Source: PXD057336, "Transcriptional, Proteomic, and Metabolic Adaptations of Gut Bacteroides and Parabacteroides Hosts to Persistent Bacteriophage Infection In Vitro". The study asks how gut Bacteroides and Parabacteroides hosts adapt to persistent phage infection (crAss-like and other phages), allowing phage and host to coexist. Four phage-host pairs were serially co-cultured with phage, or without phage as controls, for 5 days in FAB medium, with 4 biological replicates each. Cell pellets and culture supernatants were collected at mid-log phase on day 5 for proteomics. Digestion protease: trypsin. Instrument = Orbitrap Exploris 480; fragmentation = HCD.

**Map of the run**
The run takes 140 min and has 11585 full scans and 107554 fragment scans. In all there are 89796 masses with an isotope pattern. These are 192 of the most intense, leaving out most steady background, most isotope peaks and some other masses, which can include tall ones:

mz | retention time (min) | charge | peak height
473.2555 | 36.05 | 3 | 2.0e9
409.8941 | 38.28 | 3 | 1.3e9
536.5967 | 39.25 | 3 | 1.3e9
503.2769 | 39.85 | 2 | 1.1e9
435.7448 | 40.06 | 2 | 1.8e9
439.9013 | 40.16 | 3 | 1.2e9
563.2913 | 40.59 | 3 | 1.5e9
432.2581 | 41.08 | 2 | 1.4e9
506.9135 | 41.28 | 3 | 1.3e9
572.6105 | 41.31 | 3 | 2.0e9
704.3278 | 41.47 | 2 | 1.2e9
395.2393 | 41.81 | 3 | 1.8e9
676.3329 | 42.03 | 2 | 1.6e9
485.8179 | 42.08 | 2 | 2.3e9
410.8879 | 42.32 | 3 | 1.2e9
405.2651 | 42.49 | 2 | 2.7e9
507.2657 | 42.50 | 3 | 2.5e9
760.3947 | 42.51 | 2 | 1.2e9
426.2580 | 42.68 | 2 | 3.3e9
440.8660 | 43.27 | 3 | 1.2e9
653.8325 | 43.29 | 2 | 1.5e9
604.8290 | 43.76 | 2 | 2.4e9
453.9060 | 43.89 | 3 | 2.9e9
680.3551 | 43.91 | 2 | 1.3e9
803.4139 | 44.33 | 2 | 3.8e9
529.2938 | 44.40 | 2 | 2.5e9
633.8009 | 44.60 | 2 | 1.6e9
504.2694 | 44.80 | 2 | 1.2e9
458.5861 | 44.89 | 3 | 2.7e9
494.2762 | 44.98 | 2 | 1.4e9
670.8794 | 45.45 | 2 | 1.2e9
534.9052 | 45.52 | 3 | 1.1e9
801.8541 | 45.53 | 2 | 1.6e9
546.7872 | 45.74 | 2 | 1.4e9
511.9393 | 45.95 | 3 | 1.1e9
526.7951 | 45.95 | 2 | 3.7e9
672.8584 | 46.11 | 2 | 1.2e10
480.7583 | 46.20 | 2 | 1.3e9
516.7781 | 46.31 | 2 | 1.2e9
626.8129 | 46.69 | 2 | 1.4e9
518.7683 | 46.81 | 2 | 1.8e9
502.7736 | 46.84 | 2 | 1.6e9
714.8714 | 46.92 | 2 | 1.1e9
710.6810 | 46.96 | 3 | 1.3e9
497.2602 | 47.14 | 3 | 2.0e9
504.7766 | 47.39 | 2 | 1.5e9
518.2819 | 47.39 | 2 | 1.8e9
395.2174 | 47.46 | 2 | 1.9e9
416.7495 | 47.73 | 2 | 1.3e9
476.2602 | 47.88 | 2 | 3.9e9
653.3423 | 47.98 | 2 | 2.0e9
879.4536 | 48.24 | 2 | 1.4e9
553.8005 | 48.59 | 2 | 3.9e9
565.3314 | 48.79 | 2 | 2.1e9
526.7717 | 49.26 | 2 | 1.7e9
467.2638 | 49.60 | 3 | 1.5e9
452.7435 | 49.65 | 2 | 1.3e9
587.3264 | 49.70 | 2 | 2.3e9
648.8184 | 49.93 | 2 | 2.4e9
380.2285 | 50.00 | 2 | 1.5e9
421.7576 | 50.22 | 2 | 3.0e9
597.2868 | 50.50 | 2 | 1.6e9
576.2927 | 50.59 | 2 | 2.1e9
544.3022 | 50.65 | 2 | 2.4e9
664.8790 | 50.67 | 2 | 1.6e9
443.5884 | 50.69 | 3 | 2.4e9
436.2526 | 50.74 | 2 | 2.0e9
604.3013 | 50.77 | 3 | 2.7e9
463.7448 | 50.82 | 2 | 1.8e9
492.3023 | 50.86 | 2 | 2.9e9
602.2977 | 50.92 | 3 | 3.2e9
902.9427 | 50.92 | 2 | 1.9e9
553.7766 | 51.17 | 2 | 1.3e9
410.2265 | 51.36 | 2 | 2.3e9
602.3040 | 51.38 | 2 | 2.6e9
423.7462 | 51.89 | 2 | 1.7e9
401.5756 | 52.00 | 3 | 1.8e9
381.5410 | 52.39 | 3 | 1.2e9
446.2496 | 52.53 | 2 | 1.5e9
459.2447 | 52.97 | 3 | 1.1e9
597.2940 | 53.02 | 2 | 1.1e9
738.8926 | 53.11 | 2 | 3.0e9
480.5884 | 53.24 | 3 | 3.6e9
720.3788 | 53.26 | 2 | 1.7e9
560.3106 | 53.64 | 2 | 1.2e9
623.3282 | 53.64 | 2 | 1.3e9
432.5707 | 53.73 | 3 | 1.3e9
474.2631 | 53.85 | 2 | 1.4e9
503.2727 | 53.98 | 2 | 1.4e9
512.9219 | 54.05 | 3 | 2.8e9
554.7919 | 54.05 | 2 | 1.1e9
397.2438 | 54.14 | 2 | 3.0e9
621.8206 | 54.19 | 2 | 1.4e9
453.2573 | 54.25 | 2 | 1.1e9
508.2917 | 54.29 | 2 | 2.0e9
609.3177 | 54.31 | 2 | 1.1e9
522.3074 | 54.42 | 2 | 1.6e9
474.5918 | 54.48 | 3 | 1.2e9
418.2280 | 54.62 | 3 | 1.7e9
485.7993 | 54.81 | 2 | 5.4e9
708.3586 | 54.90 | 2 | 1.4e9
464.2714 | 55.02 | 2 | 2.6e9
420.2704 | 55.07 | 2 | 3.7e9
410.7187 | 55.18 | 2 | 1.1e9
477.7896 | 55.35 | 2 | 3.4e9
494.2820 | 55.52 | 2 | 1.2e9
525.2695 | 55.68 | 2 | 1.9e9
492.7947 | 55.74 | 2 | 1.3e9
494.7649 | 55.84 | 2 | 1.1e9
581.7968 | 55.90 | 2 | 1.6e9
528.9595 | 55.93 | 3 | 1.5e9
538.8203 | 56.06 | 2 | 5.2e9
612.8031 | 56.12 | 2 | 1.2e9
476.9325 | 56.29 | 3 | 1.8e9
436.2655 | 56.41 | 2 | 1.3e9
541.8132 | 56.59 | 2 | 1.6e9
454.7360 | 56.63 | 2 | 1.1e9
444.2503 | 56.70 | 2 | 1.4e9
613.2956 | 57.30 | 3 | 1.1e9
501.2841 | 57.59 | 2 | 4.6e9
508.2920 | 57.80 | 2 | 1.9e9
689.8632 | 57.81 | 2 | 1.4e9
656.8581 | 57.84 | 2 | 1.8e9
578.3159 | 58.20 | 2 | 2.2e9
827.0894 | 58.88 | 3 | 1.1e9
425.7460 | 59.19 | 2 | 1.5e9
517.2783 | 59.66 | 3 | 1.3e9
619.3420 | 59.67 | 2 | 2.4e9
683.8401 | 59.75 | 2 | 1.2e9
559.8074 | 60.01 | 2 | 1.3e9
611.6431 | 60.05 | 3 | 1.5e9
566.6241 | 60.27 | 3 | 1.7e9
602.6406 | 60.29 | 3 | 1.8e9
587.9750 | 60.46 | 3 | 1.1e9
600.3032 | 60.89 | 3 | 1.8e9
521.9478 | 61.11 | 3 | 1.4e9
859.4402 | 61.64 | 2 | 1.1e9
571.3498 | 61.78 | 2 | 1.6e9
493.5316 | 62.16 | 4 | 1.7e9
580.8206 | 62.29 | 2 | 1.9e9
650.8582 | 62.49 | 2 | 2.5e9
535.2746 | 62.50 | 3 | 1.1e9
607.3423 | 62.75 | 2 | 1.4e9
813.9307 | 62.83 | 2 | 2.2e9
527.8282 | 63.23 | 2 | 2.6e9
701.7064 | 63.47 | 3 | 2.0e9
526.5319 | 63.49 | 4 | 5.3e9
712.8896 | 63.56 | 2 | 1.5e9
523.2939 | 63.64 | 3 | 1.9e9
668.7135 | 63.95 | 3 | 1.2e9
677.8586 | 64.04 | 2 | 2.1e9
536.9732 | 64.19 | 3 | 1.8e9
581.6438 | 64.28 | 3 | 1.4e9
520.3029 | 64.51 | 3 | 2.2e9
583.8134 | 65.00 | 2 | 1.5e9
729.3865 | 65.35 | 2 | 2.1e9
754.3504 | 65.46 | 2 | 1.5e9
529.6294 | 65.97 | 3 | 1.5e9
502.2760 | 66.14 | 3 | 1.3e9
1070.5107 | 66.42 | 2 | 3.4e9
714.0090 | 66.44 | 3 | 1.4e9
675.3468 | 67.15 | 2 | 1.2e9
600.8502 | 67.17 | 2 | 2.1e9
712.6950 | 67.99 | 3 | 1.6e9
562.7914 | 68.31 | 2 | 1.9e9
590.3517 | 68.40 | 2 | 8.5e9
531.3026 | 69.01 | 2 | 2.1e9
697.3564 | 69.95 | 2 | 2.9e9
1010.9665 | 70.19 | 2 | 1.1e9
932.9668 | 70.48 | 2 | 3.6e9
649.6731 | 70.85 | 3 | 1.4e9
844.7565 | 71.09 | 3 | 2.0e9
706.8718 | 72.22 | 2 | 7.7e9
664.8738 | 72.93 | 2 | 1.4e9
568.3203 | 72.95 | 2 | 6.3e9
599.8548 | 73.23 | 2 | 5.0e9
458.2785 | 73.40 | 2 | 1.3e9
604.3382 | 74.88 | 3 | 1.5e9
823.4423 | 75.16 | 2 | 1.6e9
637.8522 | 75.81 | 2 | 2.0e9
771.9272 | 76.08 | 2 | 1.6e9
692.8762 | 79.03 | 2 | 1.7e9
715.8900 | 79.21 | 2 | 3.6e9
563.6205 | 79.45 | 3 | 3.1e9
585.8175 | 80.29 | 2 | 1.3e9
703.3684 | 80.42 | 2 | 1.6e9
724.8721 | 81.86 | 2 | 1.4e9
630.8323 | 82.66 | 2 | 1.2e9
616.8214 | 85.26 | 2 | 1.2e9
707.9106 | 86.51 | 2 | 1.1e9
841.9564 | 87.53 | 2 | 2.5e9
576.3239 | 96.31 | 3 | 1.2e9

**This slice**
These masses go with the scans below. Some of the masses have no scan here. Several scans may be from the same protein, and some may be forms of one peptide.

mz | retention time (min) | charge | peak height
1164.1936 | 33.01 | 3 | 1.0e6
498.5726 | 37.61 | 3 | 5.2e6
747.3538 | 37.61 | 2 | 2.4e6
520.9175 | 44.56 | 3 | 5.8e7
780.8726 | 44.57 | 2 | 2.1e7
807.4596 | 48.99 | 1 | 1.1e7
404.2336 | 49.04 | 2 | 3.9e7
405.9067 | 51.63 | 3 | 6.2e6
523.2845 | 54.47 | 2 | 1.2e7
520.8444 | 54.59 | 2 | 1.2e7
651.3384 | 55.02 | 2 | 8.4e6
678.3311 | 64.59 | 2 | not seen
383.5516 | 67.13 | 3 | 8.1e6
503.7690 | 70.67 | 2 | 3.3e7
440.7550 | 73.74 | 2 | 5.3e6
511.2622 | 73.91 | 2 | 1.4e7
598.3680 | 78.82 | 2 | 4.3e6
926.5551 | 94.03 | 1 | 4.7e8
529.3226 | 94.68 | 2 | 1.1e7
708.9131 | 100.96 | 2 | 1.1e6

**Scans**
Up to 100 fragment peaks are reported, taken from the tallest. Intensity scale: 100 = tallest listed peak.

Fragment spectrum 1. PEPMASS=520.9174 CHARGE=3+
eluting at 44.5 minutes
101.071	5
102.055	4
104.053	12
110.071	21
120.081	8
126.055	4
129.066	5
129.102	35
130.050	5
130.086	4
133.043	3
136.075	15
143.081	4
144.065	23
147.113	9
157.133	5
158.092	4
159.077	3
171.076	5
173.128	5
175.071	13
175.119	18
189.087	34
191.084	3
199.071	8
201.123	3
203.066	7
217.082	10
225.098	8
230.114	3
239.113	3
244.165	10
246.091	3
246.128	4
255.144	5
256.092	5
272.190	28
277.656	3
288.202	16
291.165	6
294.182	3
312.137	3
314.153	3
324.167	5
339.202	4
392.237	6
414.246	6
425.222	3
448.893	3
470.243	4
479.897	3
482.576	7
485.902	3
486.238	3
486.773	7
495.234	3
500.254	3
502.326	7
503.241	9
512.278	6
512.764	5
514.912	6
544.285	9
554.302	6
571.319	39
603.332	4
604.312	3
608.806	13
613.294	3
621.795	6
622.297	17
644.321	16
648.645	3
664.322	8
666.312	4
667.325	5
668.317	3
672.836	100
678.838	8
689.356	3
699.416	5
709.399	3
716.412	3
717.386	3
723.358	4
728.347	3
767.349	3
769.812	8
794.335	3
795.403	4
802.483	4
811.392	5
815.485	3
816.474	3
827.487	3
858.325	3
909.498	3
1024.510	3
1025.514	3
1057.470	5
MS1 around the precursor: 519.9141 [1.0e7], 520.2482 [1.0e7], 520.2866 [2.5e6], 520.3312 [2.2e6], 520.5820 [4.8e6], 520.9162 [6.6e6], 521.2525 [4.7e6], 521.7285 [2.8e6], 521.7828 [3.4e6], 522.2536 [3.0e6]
Peak labels: 102.055 is imm. E, 110.071 is imm. H, 136.075 is imm. Y, 158.092 is y1-NH3, 175.119 is y1, 189.087 is a2, 199.071 is b2-H2O, 217.082 is b2, 230.114 is int(TGA), 256.092 is b3-H2O, 277.656 is y4++, 288.202 is y2, 448.893 is y11+++, 482.576 is y12+++, 486.773 is y7++, 514.912 is prec-H2O+++, 544.285 is y8++, 554.302 is y4, 608.806 is y9++, 644.321 is y10++, 664.322 is y11-NH3++, 672.836 is y11++, 723.358 is y12++
Call: DTGAEDRVYHELR
ID confidence: 99%
Protein: ATP synthase subunit delta (atpH, A0A4Q5HBQ8, Bacteroides intestinalis)

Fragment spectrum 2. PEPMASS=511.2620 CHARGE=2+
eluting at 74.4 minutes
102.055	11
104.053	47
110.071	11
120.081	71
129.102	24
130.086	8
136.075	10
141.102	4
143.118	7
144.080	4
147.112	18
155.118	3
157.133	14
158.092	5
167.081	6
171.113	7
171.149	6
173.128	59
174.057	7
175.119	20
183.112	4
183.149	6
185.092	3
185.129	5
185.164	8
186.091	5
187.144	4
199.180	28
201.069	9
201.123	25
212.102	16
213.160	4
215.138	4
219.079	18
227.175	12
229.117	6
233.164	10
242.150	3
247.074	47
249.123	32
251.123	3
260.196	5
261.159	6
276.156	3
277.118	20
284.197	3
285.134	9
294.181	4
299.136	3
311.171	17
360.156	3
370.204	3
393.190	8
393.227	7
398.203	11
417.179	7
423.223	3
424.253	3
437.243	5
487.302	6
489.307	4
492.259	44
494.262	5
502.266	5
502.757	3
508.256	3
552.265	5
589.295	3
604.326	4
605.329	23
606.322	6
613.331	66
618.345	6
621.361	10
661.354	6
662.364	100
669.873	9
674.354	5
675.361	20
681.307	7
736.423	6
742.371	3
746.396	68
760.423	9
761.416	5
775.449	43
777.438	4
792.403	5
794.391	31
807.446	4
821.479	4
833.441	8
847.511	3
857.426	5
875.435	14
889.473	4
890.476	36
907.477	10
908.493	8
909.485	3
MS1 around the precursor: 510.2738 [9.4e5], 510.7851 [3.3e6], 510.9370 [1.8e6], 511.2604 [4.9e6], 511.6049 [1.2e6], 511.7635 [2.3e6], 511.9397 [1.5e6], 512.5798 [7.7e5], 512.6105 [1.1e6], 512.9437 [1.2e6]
Peak labels: 104.053 is imm. M, 158.092 is y1-NH3, 175.119 is y1, 219.079 is a2, 247.074 is b2, 284.197 is int(IGI), 360.156 is b3, 393.190 is y3, 417.179 is b4, 492.259 is y4, 662.364 is y6, 775.449 is y7, 890.476 is y8
Call: MDIGIVSMR
ID confidence: 99%
Protein: ATP synthase subunit delta (atpH, A0A4Q5HBQ8, Bacteroides intestinalis)
Looks chimeric with: LLLEEFEK (2+, m/z 510.78): 147.112 is y1, 227.175 is b2, 276.156 is y2, 423.223 is y3, 552.265 is y4, 681.307 is y5, 794.391 is y6, 907.477 is y7

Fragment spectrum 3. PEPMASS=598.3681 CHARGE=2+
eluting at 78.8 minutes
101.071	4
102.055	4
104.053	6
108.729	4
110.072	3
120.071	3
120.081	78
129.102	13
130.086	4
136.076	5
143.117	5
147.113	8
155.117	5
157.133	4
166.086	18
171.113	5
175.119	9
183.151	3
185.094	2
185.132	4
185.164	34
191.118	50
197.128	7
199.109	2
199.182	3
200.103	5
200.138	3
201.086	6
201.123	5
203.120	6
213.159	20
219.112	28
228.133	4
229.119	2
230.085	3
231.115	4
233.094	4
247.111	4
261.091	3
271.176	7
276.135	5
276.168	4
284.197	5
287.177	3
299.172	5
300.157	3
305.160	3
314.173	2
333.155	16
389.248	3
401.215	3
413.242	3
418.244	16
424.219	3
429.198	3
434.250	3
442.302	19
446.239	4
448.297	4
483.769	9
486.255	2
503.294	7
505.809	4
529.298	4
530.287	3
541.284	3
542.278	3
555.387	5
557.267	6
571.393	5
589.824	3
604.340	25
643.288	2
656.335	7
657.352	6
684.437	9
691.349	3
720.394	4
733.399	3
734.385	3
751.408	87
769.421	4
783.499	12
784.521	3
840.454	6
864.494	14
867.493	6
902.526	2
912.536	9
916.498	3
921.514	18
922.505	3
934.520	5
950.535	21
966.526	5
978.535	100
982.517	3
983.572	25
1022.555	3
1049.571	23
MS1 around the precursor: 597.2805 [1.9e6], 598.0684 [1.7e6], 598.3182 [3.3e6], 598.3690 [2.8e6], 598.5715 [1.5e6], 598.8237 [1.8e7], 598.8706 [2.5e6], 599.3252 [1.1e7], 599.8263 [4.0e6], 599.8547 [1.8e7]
Peak labels: 102.055 is imm. E, 129.102 is y1-H2O, 130.086 is y1-NH3, 147.113 is y1, 185.164 is a2, 213.159 is b2, 284.197 is b3, 413.242 is b4, 442.302 is y4, 555.387 is y5, 684.437 is y6, 783.499 is y7, 912.536 is y8, 983.572 is y9
Call: VLAEVEIPVVK
ID confidence: 99%
Protein: Pyruvate ferredoxin oxidoreductase (DWZ32_09320, A0A3E4KR99, Bacteroides intestinalis)
Looks chimeric with: FAGGIFTNLTR (2+, m/z 598.82): 175.119 is y1, 219.112 is b2, 276.135 is b3, 276.168 is y2, 333.155 is b4, 389.248 is y3, 446.239 is b5, 503.294 is y4, 604.340 is y5, 751.408 is y6, 864.494 is y7, 921.514 is y8, 978.535 is y9, 1049.571 is y10

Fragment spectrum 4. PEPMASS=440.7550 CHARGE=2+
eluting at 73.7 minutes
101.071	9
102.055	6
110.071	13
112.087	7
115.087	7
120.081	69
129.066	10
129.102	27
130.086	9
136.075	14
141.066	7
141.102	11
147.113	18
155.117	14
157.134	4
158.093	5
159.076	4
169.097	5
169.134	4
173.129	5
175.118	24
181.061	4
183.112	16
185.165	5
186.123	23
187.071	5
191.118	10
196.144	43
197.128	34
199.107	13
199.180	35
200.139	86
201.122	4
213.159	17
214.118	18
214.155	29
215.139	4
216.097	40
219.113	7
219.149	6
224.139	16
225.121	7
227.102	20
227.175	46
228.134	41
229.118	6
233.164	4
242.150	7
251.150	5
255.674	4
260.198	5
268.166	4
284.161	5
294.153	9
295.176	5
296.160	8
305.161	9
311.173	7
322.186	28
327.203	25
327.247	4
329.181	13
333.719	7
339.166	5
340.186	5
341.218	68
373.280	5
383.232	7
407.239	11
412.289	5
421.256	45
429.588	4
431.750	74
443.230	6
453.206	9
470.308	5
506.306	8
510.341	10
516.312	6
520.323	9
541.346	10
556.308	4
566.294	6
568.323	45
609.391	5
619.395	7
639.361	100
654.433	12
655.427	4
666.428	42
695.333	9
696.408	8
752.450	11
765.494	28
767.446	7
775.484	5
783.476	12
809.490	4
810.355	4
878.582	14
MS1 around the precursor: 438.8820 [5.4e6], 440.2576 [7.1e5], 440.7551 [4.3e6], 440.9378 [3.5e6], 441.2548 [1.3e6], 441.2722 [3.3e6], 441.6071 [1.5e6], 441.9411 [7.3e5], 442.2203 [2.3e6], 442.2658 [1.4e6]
Peak labels: 101.071 is a1, 112.087 is imm. R-NH3, 120.081 is imm. F, 158.093 is y1-NH3, 175.118 is y1, 214.155 is a2, 224.139 is b2-H2O, 225.121 is b2-NH3, 242.150 is b2, 295.176 is b3-H2O, 296.160 is b3-NH3, 305.161 is y2-NH3, 322.186 is y2, 421.256 is y3, 431.750 is prec-H2O++, 443.230 is b4-NH3, 568.323 is y4, 639.361 is y5, 752.450 is y6
Call: QLAFVFR
ID confidence: 99%
Protein: Malto-oligosyltrehalose trehalohydrolase (treZ, A0A6N2TFN7, Bacteroides intestinalis)
Looks chimeric with: NITNLVGVHLLK (3+, m/z 440.94): 147.113 is y1, 228.134 is b2, 260.198 is y2, 329.181 is b3, 373.280 is y3, 510.341 is y4, 556.308 is b5, 666.428 is y6, 765.494 is y7, 878.582 is y8

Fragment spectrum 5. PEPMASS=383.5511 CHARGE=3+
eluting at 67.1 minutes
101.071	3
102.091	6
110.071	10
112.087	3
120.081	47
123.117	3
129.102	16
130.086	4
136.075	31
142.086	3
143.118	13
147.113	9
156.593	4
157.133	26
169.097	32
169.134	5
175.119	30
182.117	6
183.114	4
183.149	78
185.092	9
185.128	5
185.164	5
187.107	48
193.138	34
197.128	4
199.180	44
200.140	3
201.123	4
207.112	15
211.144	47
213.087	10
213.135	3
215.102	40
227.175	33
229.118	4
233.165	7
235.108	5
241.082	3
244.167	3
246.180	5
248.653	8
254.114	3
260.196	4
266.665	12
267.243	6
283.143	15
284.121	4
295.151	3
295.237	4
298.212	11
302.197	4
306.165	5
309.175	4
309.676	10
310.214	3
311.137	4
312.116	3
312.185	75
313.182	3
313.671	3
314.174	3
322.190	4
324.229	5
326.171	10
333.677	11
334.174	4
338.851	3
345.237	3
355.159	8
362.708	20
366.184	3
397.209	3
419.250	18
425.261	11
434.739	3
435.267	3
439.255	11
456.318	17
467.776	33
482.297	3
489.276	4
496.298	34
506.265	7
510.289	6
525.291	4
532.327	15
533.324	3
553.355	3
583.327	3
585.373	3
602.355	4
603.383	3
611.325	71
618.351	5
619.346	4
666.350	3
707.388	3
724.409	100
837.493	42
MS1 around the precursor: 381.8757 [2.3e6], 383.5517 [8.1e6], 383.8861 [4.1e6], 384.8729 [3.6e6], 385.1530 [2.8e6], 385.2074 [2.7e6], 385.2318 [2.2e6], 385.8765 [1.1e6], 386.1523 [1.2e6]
Peak labels: 110.071 is imm. H, 112.087 is imm. R-NH3, 156.593 is y2++, 175.119 is y1, 187.107 is a2, 213.135 is y3++, 215.102 is b2, 248.653 is y4++, 295.151 is y2-NH3, 306.165 is y5++, 312.185 is y8+++, 322.190 is int(ALH), 324.229 is int(PLL), 326.171 is int(DPL), 362.708 is y6++, 419.250 is y7++, 425.261 is y3, 439.255 is int(DPLL), 467.776 is y8++, 496.298 is y4, 510.289 is int(PLLDA), 525.291 is y9++, 611.325 is y5, 707.388 is y6-NH3, 724.409 is y6, 837.493 is y7
Call: VDPLLDALHR
ID confidence: 99%
Protein: Uncharacterized protein (DWX27_21865, A0A3E4L225, Bacteroides intestinalis)

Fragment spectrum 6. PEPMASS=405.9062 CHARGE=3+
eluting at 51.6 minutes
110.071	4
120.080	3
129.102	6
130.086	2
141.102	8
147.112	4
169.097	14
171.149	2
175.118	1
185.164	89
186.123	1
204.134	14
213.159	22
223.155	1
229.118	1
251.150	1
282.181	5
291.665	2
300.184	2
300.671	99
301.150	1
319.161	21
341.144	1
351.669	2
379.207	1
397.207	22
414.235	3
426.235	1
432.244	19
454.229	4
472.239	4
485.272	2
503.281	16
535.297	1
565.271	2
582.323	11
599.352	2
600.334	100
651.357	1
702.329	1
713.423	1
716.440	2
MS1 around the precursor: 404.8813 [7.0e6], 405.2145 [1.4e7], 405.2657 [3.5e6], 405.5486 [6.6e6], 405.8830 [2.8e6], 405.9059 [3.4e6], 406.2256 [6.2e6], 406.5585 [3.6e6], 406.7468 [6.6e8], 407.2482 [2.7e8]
Peak labels: 175.118 is y1, 229.118 is b2, 716.440 is y6
Call: LDASIATQLKR
ID confidence: 55%
Competing matches: KNLSKNVEVGK, 15%
Another sequence also explains some of the peaks.
Protein: ATP synthase subunit delta (atpH, A0A4Q5HBQ8, Bacteroides intestinalis), if the peptide is right

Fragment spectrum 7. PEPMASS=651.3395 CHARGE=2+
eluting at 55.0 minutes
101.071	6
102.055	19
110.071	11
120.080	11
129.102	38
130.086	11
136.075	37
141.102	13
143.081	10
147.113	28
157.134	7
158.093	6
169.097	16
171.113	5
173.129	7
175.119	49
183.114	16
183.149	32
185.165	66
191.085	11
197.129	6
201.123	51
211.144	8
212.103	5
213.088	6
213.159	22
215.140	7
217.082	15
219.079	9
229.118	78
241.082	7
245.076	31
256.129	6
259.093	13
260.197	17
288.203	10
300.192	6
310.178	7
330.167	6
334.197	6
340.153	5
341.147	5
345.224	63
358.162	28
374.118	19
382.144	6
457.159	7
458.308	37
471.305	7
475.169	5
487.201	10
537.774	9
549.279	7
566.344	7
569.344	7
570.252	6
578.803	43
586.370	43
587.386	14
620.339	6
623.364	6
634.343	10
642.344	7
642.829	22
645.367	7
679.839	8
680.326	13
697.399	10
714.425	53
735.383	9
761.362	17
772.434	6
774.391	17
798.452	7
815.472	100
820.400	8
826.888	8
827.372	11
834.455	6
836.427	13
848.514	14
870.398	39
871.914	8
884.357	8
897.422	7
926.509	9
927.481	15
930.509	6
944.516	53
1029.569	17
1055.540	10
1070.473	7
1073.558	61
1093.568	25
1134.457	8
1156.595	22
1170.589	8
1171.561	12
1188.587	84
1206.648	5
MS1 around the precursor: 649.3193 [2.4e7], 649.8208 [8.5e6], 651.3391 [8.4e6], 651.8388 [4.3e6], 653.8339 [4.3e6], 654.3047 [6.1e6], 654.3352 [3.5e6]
Peak labels: 101.071 is imm. Q, 102.055 is imm. E, 158.093 is y1-NH3, 171.113 is int(LG), 175.119 is y1, 201.123 is a2, 217.082 is int(DE-CO), 229.118 is b2, 241.082 is int(EE-H2O), 245.076 is int(DE), 259.093 is int(EE), 288.203 is y2, 330.167 is a3, 340.153 is b3-H2O, 345.224 is y3, 358.162 is b3, 374.118 is int(DEE), 458.308 is y4, 475.169 is int(DEET), 487.201 is b4, 569.344 is y5-NH3, 586.370 is y5, 642.829 is prec-NH3++, 697.399 is y6-NH3, 714.425 is y6, 798.452 is y7-NH3, 815.472 is y7, 926.509 is y8-H2O, 927.481 is y8-NH3, 944.516 is y8, 1055.540 is y9-H2O, 1073.558 is y9, 1171.561 is y10-NH3, 1188.587 is y10
Call: IDEETQQLGLR
ID confidence: 99%
Protein: Uncharacterized protein (DWX27_21865, A0A3E4L225, Bacteroides intestinalis)

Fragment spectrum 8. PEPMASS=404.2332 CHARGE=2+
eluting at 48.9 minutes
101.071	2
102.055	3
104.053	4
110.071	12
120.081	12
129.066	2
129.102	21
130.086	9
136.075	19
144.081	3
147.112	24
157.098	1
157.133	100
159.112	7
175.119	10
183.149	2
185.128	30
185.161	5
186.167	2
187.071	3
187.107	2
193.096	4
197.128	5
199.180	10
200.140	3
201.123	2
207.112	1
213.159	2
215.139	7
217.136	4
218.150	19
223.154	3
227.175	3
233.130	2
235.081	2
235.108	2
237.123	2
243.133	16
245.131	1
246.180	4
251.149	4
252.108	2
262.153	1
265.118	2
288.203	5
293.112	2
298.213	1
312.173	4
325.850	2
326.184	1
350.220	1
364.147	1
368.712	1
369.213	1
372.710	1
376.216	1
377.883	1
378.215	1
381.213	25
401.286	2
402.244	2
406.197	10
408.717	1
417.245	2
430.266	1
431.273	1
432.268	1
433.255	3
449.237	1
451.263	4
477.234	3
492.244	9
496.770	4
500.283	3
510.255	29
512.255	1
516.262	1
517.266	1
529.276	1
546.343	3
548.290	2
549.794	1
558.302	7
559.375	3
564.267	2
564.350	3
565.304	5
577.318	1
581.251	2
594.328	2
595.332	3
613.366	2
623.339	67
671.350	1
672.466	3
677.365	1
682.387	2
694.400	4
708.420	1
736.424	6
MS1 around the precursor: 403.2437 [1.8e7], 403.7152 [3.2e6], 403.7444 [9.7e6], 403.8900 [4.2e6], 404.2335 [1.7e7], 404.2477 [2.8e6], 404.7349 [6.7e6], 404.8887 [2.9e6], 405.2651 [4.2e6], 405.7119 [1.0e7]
Peak labels: 102.055 is imm. E, 129.102 is y1-H2O, 130.086 is y1-NH3, 136.075 is imm. Y, 147.112 is y1, 157.133 is a2, 185.128 is b2, 199.180 is int(LI-CO), 200.140 is y2-H2O, 201.123 is y2-NH3, 207.112 is int(YA-CO), 215.139 is int(IE-CO), 218.150 is y2, 227.175 is int(LI), 235.108 is int(YA), 243.133 is int(IE), 265.118 is int(EY-CO), 293.112 is int(EY), 298.213 is b3, 312.173 is y5++, 364.147 is int(EYA), 368.712 is y6++, 381.213 is y3, 406.197 is int(IEY), 477.234 is int(IEYA), 492.244 is y4-H2O, 510.255 is y4, 623.339 is y5, 736.424 is y6
Call: ALIEYAK
ID confidence: 90%
Protein: ATP synthase subunit delta (atpH, A0A4Q5HBQ8, Bacteroides intestinalis)

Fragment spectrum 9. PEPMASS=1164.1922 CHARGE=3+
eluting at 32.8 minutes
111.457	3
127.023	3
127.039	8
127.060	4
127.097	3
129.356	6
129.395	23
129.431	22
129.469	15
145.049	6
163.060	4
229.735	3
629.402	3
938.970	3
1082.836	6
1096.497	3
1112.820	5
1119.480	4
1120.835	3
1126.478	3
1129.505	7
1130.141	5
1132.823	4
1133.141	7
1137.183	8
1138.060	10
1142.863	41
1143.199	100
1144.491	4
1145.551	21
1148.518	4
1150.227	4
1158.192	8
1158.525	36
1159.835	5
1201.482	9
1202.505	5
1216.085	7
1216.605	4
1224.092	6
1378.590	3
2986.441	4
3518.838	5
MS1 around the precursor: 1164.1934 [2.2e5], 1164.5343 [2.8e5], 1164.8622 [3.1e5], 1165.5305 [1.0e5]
Peak labels: none
Call: unidentified

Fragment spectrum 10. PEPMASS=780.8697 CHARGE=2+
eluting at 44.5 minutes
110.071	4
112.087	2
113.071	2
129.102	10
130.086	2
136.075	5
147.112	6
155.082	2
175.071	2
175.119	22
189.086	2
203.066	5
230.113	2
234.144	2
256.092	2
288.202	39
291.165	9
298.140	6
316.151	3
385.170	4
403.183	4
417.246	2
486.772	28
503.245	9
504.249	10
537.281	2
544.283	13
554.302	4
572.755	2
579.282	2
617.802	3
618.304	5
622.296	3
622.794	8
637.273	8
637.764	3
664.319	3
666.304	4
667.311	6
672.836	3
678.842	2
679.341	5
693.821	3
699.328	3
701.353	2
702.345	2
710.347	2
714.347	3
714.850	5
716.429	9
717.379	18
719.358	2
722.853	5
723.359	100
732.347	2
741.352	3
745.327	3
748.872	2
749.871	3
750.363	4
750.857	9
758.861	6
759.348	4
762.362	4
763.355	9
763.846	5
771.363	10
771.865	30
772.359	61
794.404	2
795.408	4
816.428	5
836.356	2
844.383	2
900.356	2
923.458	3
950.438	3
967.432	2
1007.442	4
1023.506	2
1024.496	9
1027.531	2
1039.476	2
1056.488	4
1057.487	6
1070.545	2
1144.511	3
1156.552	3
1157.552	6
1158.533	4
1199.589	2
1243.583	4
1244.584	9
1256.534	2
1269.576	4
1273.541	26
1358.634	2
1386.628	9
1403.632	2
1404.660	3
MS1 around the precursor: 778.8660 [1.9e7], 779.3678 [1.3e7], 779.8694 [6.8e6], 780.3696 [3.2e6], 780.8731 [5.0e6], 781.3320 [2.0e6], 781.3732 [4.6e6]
Same neutral mass as scan 1, in a different charge state and at about the same time. Recurring here: that scan's y1, y2, y4, y7++, y8++, y11++ and y12++.
Peak labels: 110.071 is imm. H, 112.087 is imm. R-NH3, 136.075 is imm. Y, 175.119 is y1, 189.086 is a2, 230.113 is int(TGA), 256.092 is b3-H2O, 288.202 is y2, 417.246 is y3, 486.772 is y7++, 537.281 is y4-NH3, 544.283 is y8++, 554.302 is y4, 572.755 is b10++, 637.273 is b11++, 664.319 is y11-NH3++, 672.836 is y11++, 693.821 is b12++, 714.347 is y12-H2O++, 714.850 is y12-NH3++, 723.359 is y12++, 771.865 is prec-H2O++, 772.359 is prec-NH3++, 816.428 is y6, 844.383 is b8, 1007.442 is b9, 1070.545 is y8-NH3, 1144.511 is b10, 1199.589 is y9-NH3, 1256.534 is b11-NH3, 1273.541 is b11, 1358.634 is a12, 1386.628 is b12
Call: DTGAEDRVYHELR
ID confidence: 99%
Protein: ATP synthase subunit delta (atpH, A0A4Q5HBQ8, Bacteroides intestinalis)

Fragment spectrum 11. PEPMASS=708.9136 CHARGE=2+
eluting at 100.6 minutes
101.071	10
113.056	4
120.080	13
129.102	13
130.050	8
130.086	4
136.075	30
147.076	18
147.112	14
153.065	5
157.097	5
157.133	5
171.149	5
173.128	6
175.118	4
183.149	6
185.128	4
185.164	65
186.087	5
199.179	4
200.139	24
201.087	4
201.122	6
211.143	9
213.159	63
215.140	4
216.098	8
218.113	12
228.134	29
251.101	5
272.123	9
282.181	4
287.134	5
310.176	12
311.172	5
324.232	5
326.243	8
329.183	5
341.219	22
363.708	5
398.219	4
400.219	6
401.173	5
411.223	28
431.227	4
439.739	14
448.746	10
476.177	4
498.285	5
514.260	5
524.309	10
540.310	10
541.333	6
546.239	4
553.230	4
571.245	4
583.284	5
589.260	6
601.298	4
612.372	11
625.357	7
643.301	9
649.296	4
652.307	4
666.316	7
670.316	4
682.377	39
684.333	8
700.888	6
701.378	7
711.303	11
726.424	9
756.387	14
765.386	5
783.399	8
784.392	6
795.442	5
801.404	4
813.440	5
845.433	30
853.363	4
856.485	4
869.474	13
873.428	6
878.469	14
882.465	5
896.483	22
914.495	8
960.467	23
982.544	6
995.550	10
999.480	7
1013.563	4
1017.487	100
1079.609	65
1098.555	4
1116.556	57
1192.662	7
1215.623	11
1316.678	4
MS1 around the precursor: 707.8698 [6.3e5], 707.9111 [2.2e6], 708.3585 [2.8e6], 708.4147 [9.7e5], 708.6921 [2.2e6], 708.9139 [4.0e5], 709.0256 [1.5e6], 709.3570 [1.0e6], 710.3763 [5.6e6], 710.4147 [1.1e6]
Peak labels: none
Call: no confident match

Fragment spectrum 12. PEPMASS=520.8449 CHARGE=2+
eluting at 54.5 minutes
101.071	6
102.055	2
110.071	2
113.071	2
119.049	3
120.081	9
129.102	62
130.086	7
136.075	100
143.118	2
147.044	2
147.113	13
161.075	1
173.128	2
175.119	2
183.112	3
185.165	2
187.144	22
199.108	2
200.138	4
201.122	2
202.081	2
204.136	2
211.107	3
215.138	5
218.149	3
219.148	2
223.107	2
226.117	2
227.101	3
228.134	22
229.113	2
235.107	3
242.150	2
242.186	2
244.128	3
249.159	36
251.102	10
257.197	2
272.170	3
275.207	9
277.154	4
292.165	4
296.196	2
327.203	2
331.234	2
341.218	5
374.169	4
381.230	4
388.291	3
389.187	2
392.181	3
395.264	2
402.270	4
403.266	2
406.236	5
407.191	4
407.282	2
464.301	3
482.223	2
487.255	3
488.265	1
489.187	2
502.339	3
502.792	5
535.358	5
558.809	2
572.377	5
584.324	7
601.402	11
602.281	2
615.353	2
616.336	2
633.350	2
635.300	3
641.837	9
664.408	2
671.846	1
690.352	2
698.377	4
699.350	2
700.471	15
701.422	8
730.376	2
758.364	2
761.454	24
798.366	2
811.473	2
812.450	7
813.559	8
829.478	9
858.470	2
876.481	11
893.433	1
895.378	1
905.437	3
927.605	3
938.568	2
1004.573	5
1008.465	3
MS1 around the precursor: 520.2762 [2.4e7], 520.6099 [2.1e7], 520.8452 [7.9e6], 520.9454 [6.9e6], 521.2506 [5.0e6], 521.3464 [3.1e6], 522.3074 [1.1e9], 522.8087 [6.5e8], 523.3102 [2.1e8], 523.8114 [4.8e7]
Peak labels: 101.071 is imm. Q, 129.102 is y1-H2O, 130.086 is y1-NH3, 147.113 is y1, 200.138 is a2, 211.107 is b2-NH3, 228.134 is b2, 257.197 is y2-H2O, 275.207 is y2, 341.218 is b3, 403.266 is y3, 407.282 is y7++, 464.301 is y8++, 700.471 is y6, 813.559 is y7, 927.605 is y8
Call: INIALLQKK
ID confidence: 80%
Protein: DUF4091 domain-containing protein (K8V07_03705, A0A921LF74, Bacteroides xylanisolvens), if the peptide is right
Looks chimeric with: YIDYKDPEFLKK (3+, m/z 520.28): 277.154 is b2, 388.291 is y3, 392.181 is b3, 535.358 is y4, 761.454 is y6, 798.366 is b6, 876.481 is y7, 1004.573 is y8

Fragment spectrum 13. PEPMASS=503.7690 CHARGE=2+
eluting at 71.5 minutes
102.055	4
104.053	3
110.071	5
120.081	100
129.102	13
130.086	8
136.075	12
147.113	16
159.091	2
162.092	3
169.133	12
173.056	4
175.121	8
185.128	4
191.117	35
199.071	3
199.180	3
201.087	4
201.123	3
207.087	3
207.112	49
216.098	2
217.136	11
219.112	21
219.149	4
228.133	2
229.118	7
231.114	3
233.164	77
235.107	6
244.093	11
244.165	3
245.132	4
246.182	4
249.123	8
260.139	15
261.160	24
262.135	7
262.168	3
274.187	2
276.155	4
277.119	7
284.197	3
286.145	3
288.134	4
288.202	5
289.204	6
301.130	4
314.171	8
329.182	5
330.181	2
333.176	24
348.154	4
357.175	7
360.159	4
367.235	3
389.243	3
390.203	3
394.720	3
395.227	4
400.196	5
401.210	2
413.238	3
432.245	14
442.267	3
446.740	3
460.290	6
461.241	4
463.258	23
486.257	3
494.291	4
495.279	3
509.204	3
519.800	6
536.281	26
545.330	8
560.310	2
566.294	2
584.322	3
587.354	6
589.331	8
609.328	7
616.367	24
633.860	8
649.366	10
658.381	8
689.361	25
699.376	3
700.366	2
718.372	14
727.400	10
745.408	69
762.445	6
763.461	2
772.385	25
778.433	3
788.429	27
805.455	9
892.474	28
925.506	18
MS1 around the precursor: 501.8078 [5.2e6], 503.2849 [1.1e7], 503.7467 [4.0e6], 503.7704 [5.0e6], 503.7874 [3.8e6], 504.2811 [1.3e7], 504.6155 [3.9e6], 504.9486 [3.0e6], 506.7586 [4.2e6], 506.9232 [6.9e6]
Peak labels: 102.055 is imm. E, 120.081 is imm. F, 129.102 is y1-H2O, 130.086 is y1-NH3, 147.113 is y1, 159.091 is imm. W, 191.117 is a2, 219.112 is b2, 276.155 is y2, 357.175 is int(NIE), 389.243 is y3, 394.720 is y6++, 400.196 is int(VWN), 689.361 is y5, 788.429 is y6
Call: AFVWNIEK
ID confidence: 60%
Protein: Uncharacterized protein (DWX27_21865, A0A3E4L225, Bacteroides intestinalis), if the peptide is right
Looks chimeric with: LFEALVADK (2+, m/z 503.28): 261.160 is b2, 333.176 is y3, 390.203 is b3, 432.245 is y4, 461.241 is b4, 545.330 is y5, 616.367 is y6, 745.408 is y7, 892.474 is y8

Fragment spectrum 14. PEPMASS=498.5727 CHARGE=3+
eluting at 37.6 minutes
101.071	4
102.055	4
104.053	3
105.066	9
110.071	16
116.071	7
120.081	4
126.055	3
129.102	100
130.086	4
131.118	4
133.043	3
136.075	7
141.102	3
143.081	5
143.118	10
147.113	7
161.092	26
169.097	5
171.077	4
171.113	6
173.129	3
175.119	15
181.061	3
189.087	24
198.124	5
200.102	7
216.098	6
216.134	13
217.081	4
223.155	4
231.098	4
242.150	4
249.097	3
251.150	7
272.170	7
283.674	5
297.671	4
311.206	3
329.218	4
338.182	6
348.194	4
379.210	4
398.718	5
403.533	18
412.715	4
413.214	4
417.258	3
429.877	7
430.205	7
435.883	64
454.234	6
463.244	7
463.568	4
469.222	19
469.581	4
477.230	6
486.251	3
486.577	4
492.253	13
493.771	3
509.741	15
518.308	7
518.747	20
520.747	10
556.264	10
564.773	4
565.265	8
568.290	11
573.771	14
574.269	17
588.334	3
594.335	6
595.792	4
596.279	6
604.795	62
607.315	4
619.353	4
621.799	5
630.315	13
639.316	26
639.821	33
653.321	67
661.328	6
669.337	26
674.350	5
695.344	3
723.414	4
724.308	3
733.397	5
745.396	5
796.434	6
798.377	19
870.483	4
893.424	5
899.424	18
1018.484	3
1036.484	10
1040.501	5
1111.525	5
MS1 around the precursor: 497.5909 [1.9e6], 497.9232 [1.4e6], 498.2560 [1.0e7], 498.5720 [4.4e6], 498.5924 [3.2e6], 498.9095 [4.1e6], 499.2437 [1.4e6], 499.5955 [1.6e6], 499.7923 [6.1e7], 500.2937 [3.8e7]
Peak labels: 120.081 is imm. F, 133.043 is imm. C(cam), 161.092 is a2, 171.077 is b2-H2O, 175.119 is y1, 189.087 is b2, 403.533 is y10+++, 417.258 is y3, 435.883 is y11+++, 454.234 is b5, 518.308 is y4, 520.747 is y8++, 556.264 is y9++, 595.792 is y10-H2O++, 596.279 is y10-NH3++, 604.795 is y10++, 619.353 is y5, 653.321 is y11++, 733.397 is y6, 893.424 is y7, 1040.501 is y8, 1111.525 is y9
Call: TSPPAFC[+57.0215]NTTNKR
ID confidence: 90%
Protein: Amidase enhancer (lytB, A0A6N2X4N5, Bacteroides intestinalis)
Looks chimeric with: SKIQHTETVMYR (3+, m/z 498.26): 216.134 is b2, 329.218 is b3, 338.182 is y2, 469.222 is y3, 568.290 is y4, 594.335 is b5, 669.337 is y5, 798.377 is y6, 899.424 is y7, 1036.484 is y8

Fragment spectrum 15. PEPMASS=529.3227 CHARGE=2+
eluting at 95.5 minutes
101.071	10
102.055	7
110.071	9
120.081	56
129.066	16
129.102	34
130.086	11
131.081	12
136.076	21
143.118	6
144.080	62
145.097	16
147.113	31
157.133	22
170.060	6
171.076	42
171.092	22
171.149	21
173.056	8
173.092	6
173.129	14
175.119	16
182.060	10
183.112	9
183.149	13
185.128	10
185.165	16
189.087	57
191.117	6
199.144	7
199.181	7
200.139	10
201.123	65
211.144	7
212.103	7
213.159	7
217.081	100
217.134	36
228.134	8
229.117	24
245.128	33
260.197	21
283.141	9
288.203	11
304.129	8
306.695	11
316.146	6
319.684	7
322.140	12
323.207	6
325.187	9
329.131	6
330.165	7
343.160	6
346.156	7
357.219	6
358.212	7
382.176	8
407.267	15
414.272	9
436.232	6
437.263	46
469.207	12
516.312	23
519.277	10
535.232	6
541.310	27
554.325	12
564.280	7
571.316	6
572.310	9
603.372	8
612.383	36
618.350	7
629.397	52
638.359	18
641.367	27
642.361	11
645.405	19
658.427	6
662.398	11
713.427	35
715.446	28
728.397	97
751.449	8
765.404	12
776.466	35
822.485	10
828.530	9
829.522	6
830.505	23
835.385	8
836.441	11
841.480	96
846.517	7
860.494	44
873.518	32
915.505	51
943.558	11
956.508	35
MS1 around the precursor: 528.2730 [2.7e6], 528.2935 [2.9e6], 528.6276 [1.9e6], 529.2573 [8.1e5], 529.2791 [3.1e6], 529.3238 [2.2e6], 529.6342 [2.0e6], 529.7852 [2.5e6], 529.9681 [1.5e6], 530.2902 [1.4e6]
Peak labels: 102.055 is imm. E, 120.081 is imm. F, 157.133 is a2, 175.119 is y1, 185.128 is b2, 288.203 is y2, 437.263 is y7++, 516.312 is y4, 629.397 is y5, 776.466 is y6, 873.518 is y7
Call: ALPFIVELR
ID confidence: 85%
Protein: DUF4924 family protein (HMPREF2531_00473, A0A139LU65, Bacteroides intestinalis)
Looks chimeric with: TDLSSFFLK (2+, m/z 529.28): 147.113 is y1, 217.081 is b2, 260.197 is y2, 330.165 is b3, 407.267 is y3, 641.367 is y5, 728.397 is y6, 841.480 is y7, 956.508 is y8

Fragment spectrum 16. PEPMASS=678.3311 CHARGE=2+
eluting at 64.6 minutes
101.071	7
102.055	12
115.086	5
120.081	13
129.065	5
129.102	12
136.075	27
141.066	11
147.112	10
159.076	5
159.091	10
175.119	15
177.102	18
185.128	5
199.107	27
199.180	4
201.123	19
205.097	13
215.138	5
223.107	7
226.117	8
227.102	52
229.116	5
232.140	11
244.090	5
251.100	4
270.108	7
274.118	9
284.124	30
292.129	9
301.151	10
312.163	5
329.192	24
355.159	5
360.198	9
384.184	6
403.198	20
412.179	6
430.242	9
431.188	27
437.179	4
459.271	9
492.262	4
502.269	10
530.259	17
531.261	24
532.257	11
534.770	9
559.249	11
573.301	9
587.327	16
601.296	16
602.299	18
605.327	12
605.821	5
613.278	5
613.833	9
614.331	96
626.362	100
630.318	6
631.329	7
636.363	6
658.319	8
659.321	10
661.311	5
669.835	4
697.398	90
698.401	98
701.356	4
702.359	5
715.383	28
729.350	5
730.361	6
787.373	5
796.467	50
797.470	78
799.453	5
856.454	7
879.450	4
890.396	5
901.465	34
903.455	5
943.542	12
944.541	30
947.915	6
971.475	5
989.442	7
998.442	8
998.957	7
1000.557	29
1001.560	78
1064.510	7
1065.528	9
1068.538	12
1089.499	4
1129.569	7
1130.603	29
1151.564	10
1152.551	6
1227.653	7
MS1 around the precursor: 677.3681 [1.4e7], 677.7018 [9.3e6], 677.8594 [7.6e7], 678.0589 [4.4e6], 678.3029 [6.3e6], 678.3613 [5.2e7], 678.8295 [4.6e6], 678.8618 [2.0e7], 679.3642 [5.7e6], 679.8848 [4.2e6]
Peak labels: 101.071 is imm. Q, 120.081 is imm. F, 136.075 is imm. Y, 159.091 is imm. W, 175.119 is y1, 177.102 is a2, 205.097 is b2, 232.140 is y2, 274.118 is b3-H2O, 292.129 is b3, 360.198 is y3, 437.179 is b4-H2O, 459.271 is y4, 587.327 is y5, 715.383 is y6, 901.465 is y7, 1151.564 is y9
Call: GFSYWQQVQGR
ID confidence: 99%
Protein: Uncharacterized protein (DWX27_21865, A0A3E4L225, Bacteroides intestinalis)
Looks chimeric with: GAPEGFVAPVTPGR (2+, m/z 677.86): 129.065 is b2, 226.117 is b3, 329.192 is y3, 355.159 is b4, 412.179 is b5, 430.242 is y4, 559.249 is b6, 626.362 is y6, 658.319 is b7, 697.398 is y7, 796.467 is y8, 1000.557 is y10

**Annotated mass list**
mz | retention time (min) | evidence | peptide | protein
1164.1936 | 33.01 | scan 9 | unassigned | -
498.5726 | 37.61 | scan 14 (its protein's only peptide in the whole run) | TSPPAFC[+57.0215]NTTNKR | lytB (rests on one peptide)
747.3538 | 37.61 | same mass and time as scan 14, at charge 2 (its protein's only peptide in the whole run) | TSPPAFC[+57.0215]NTTNKR | lytB (rests on one peptide)
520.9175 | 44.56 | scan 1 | DTGAEDRVYHELR | atpH
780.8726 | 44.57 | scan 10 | DTGAEDRVYHELR | atpH
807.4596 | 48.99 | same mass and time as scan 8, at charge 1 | ALIEYAK | atpH
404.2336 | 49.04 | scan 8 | ALIEYAK | atpH
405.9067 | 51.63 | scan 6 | LDASIATQLKR (uncertain) | atpH, if the peptide is right
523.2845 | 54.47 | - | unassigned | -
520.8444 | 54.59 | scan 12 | INIALLQKK (uncertain) | DUF4091 domain-containing protein (A0A921LF74), if the peptide is right
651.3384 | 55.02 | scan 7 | IDEETQQLGLR | Uncharacterized protein (A0A3E4L225)
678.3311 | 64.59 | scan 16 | GFSYWQQVQGR | Uncharacterized protein (A0A3E4L225)
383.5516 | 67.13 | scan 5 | VDPLLDALHR | Uncharacterized protein (A0A3E4L225)
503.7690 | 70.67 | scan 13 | AFVWNIEK (uncertain) | Uncharacterized protein (A0A3E4L225), if the peptide is right
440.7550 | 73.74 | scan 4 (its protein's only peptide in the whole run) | QLAFVFR | treZ (rests on one peptide)
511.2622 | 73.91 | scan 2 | MDIGIVSMR | atpH
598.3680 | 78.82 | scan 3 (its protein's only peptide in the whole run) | VLAEVEIPVVK | Pyruvate ferredoxin oxidoreductase (A0A3E4KR99) (rests on one peptide)
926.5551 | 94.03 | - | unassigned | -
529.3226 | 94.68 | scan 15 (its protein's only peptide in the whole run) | ALPFIVELR | DUF4924 family protein (A0A139LU65) (rests on one peptide)
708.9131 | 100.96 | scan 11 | unassigned | -

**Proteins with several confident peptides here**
- Scans 1, 2, 8 and 10: 3 peptides of ATP synthase subunit delta (atpH, A0A4Q5HBQ8, Bacteroides intestinalis). These scans cover residues 1-9 and 13-32 of its 186 residues. Scan 6 may belong here too.
- Scans 5, 7 and 16: 3 peptides of Uncharacterized protein (DWX27_21865, A0A3E4L225, Bacteroides intestinalis). These scans cover residues 27-37 and 67-87 of its 97 residues. Scan 13 may belong here too.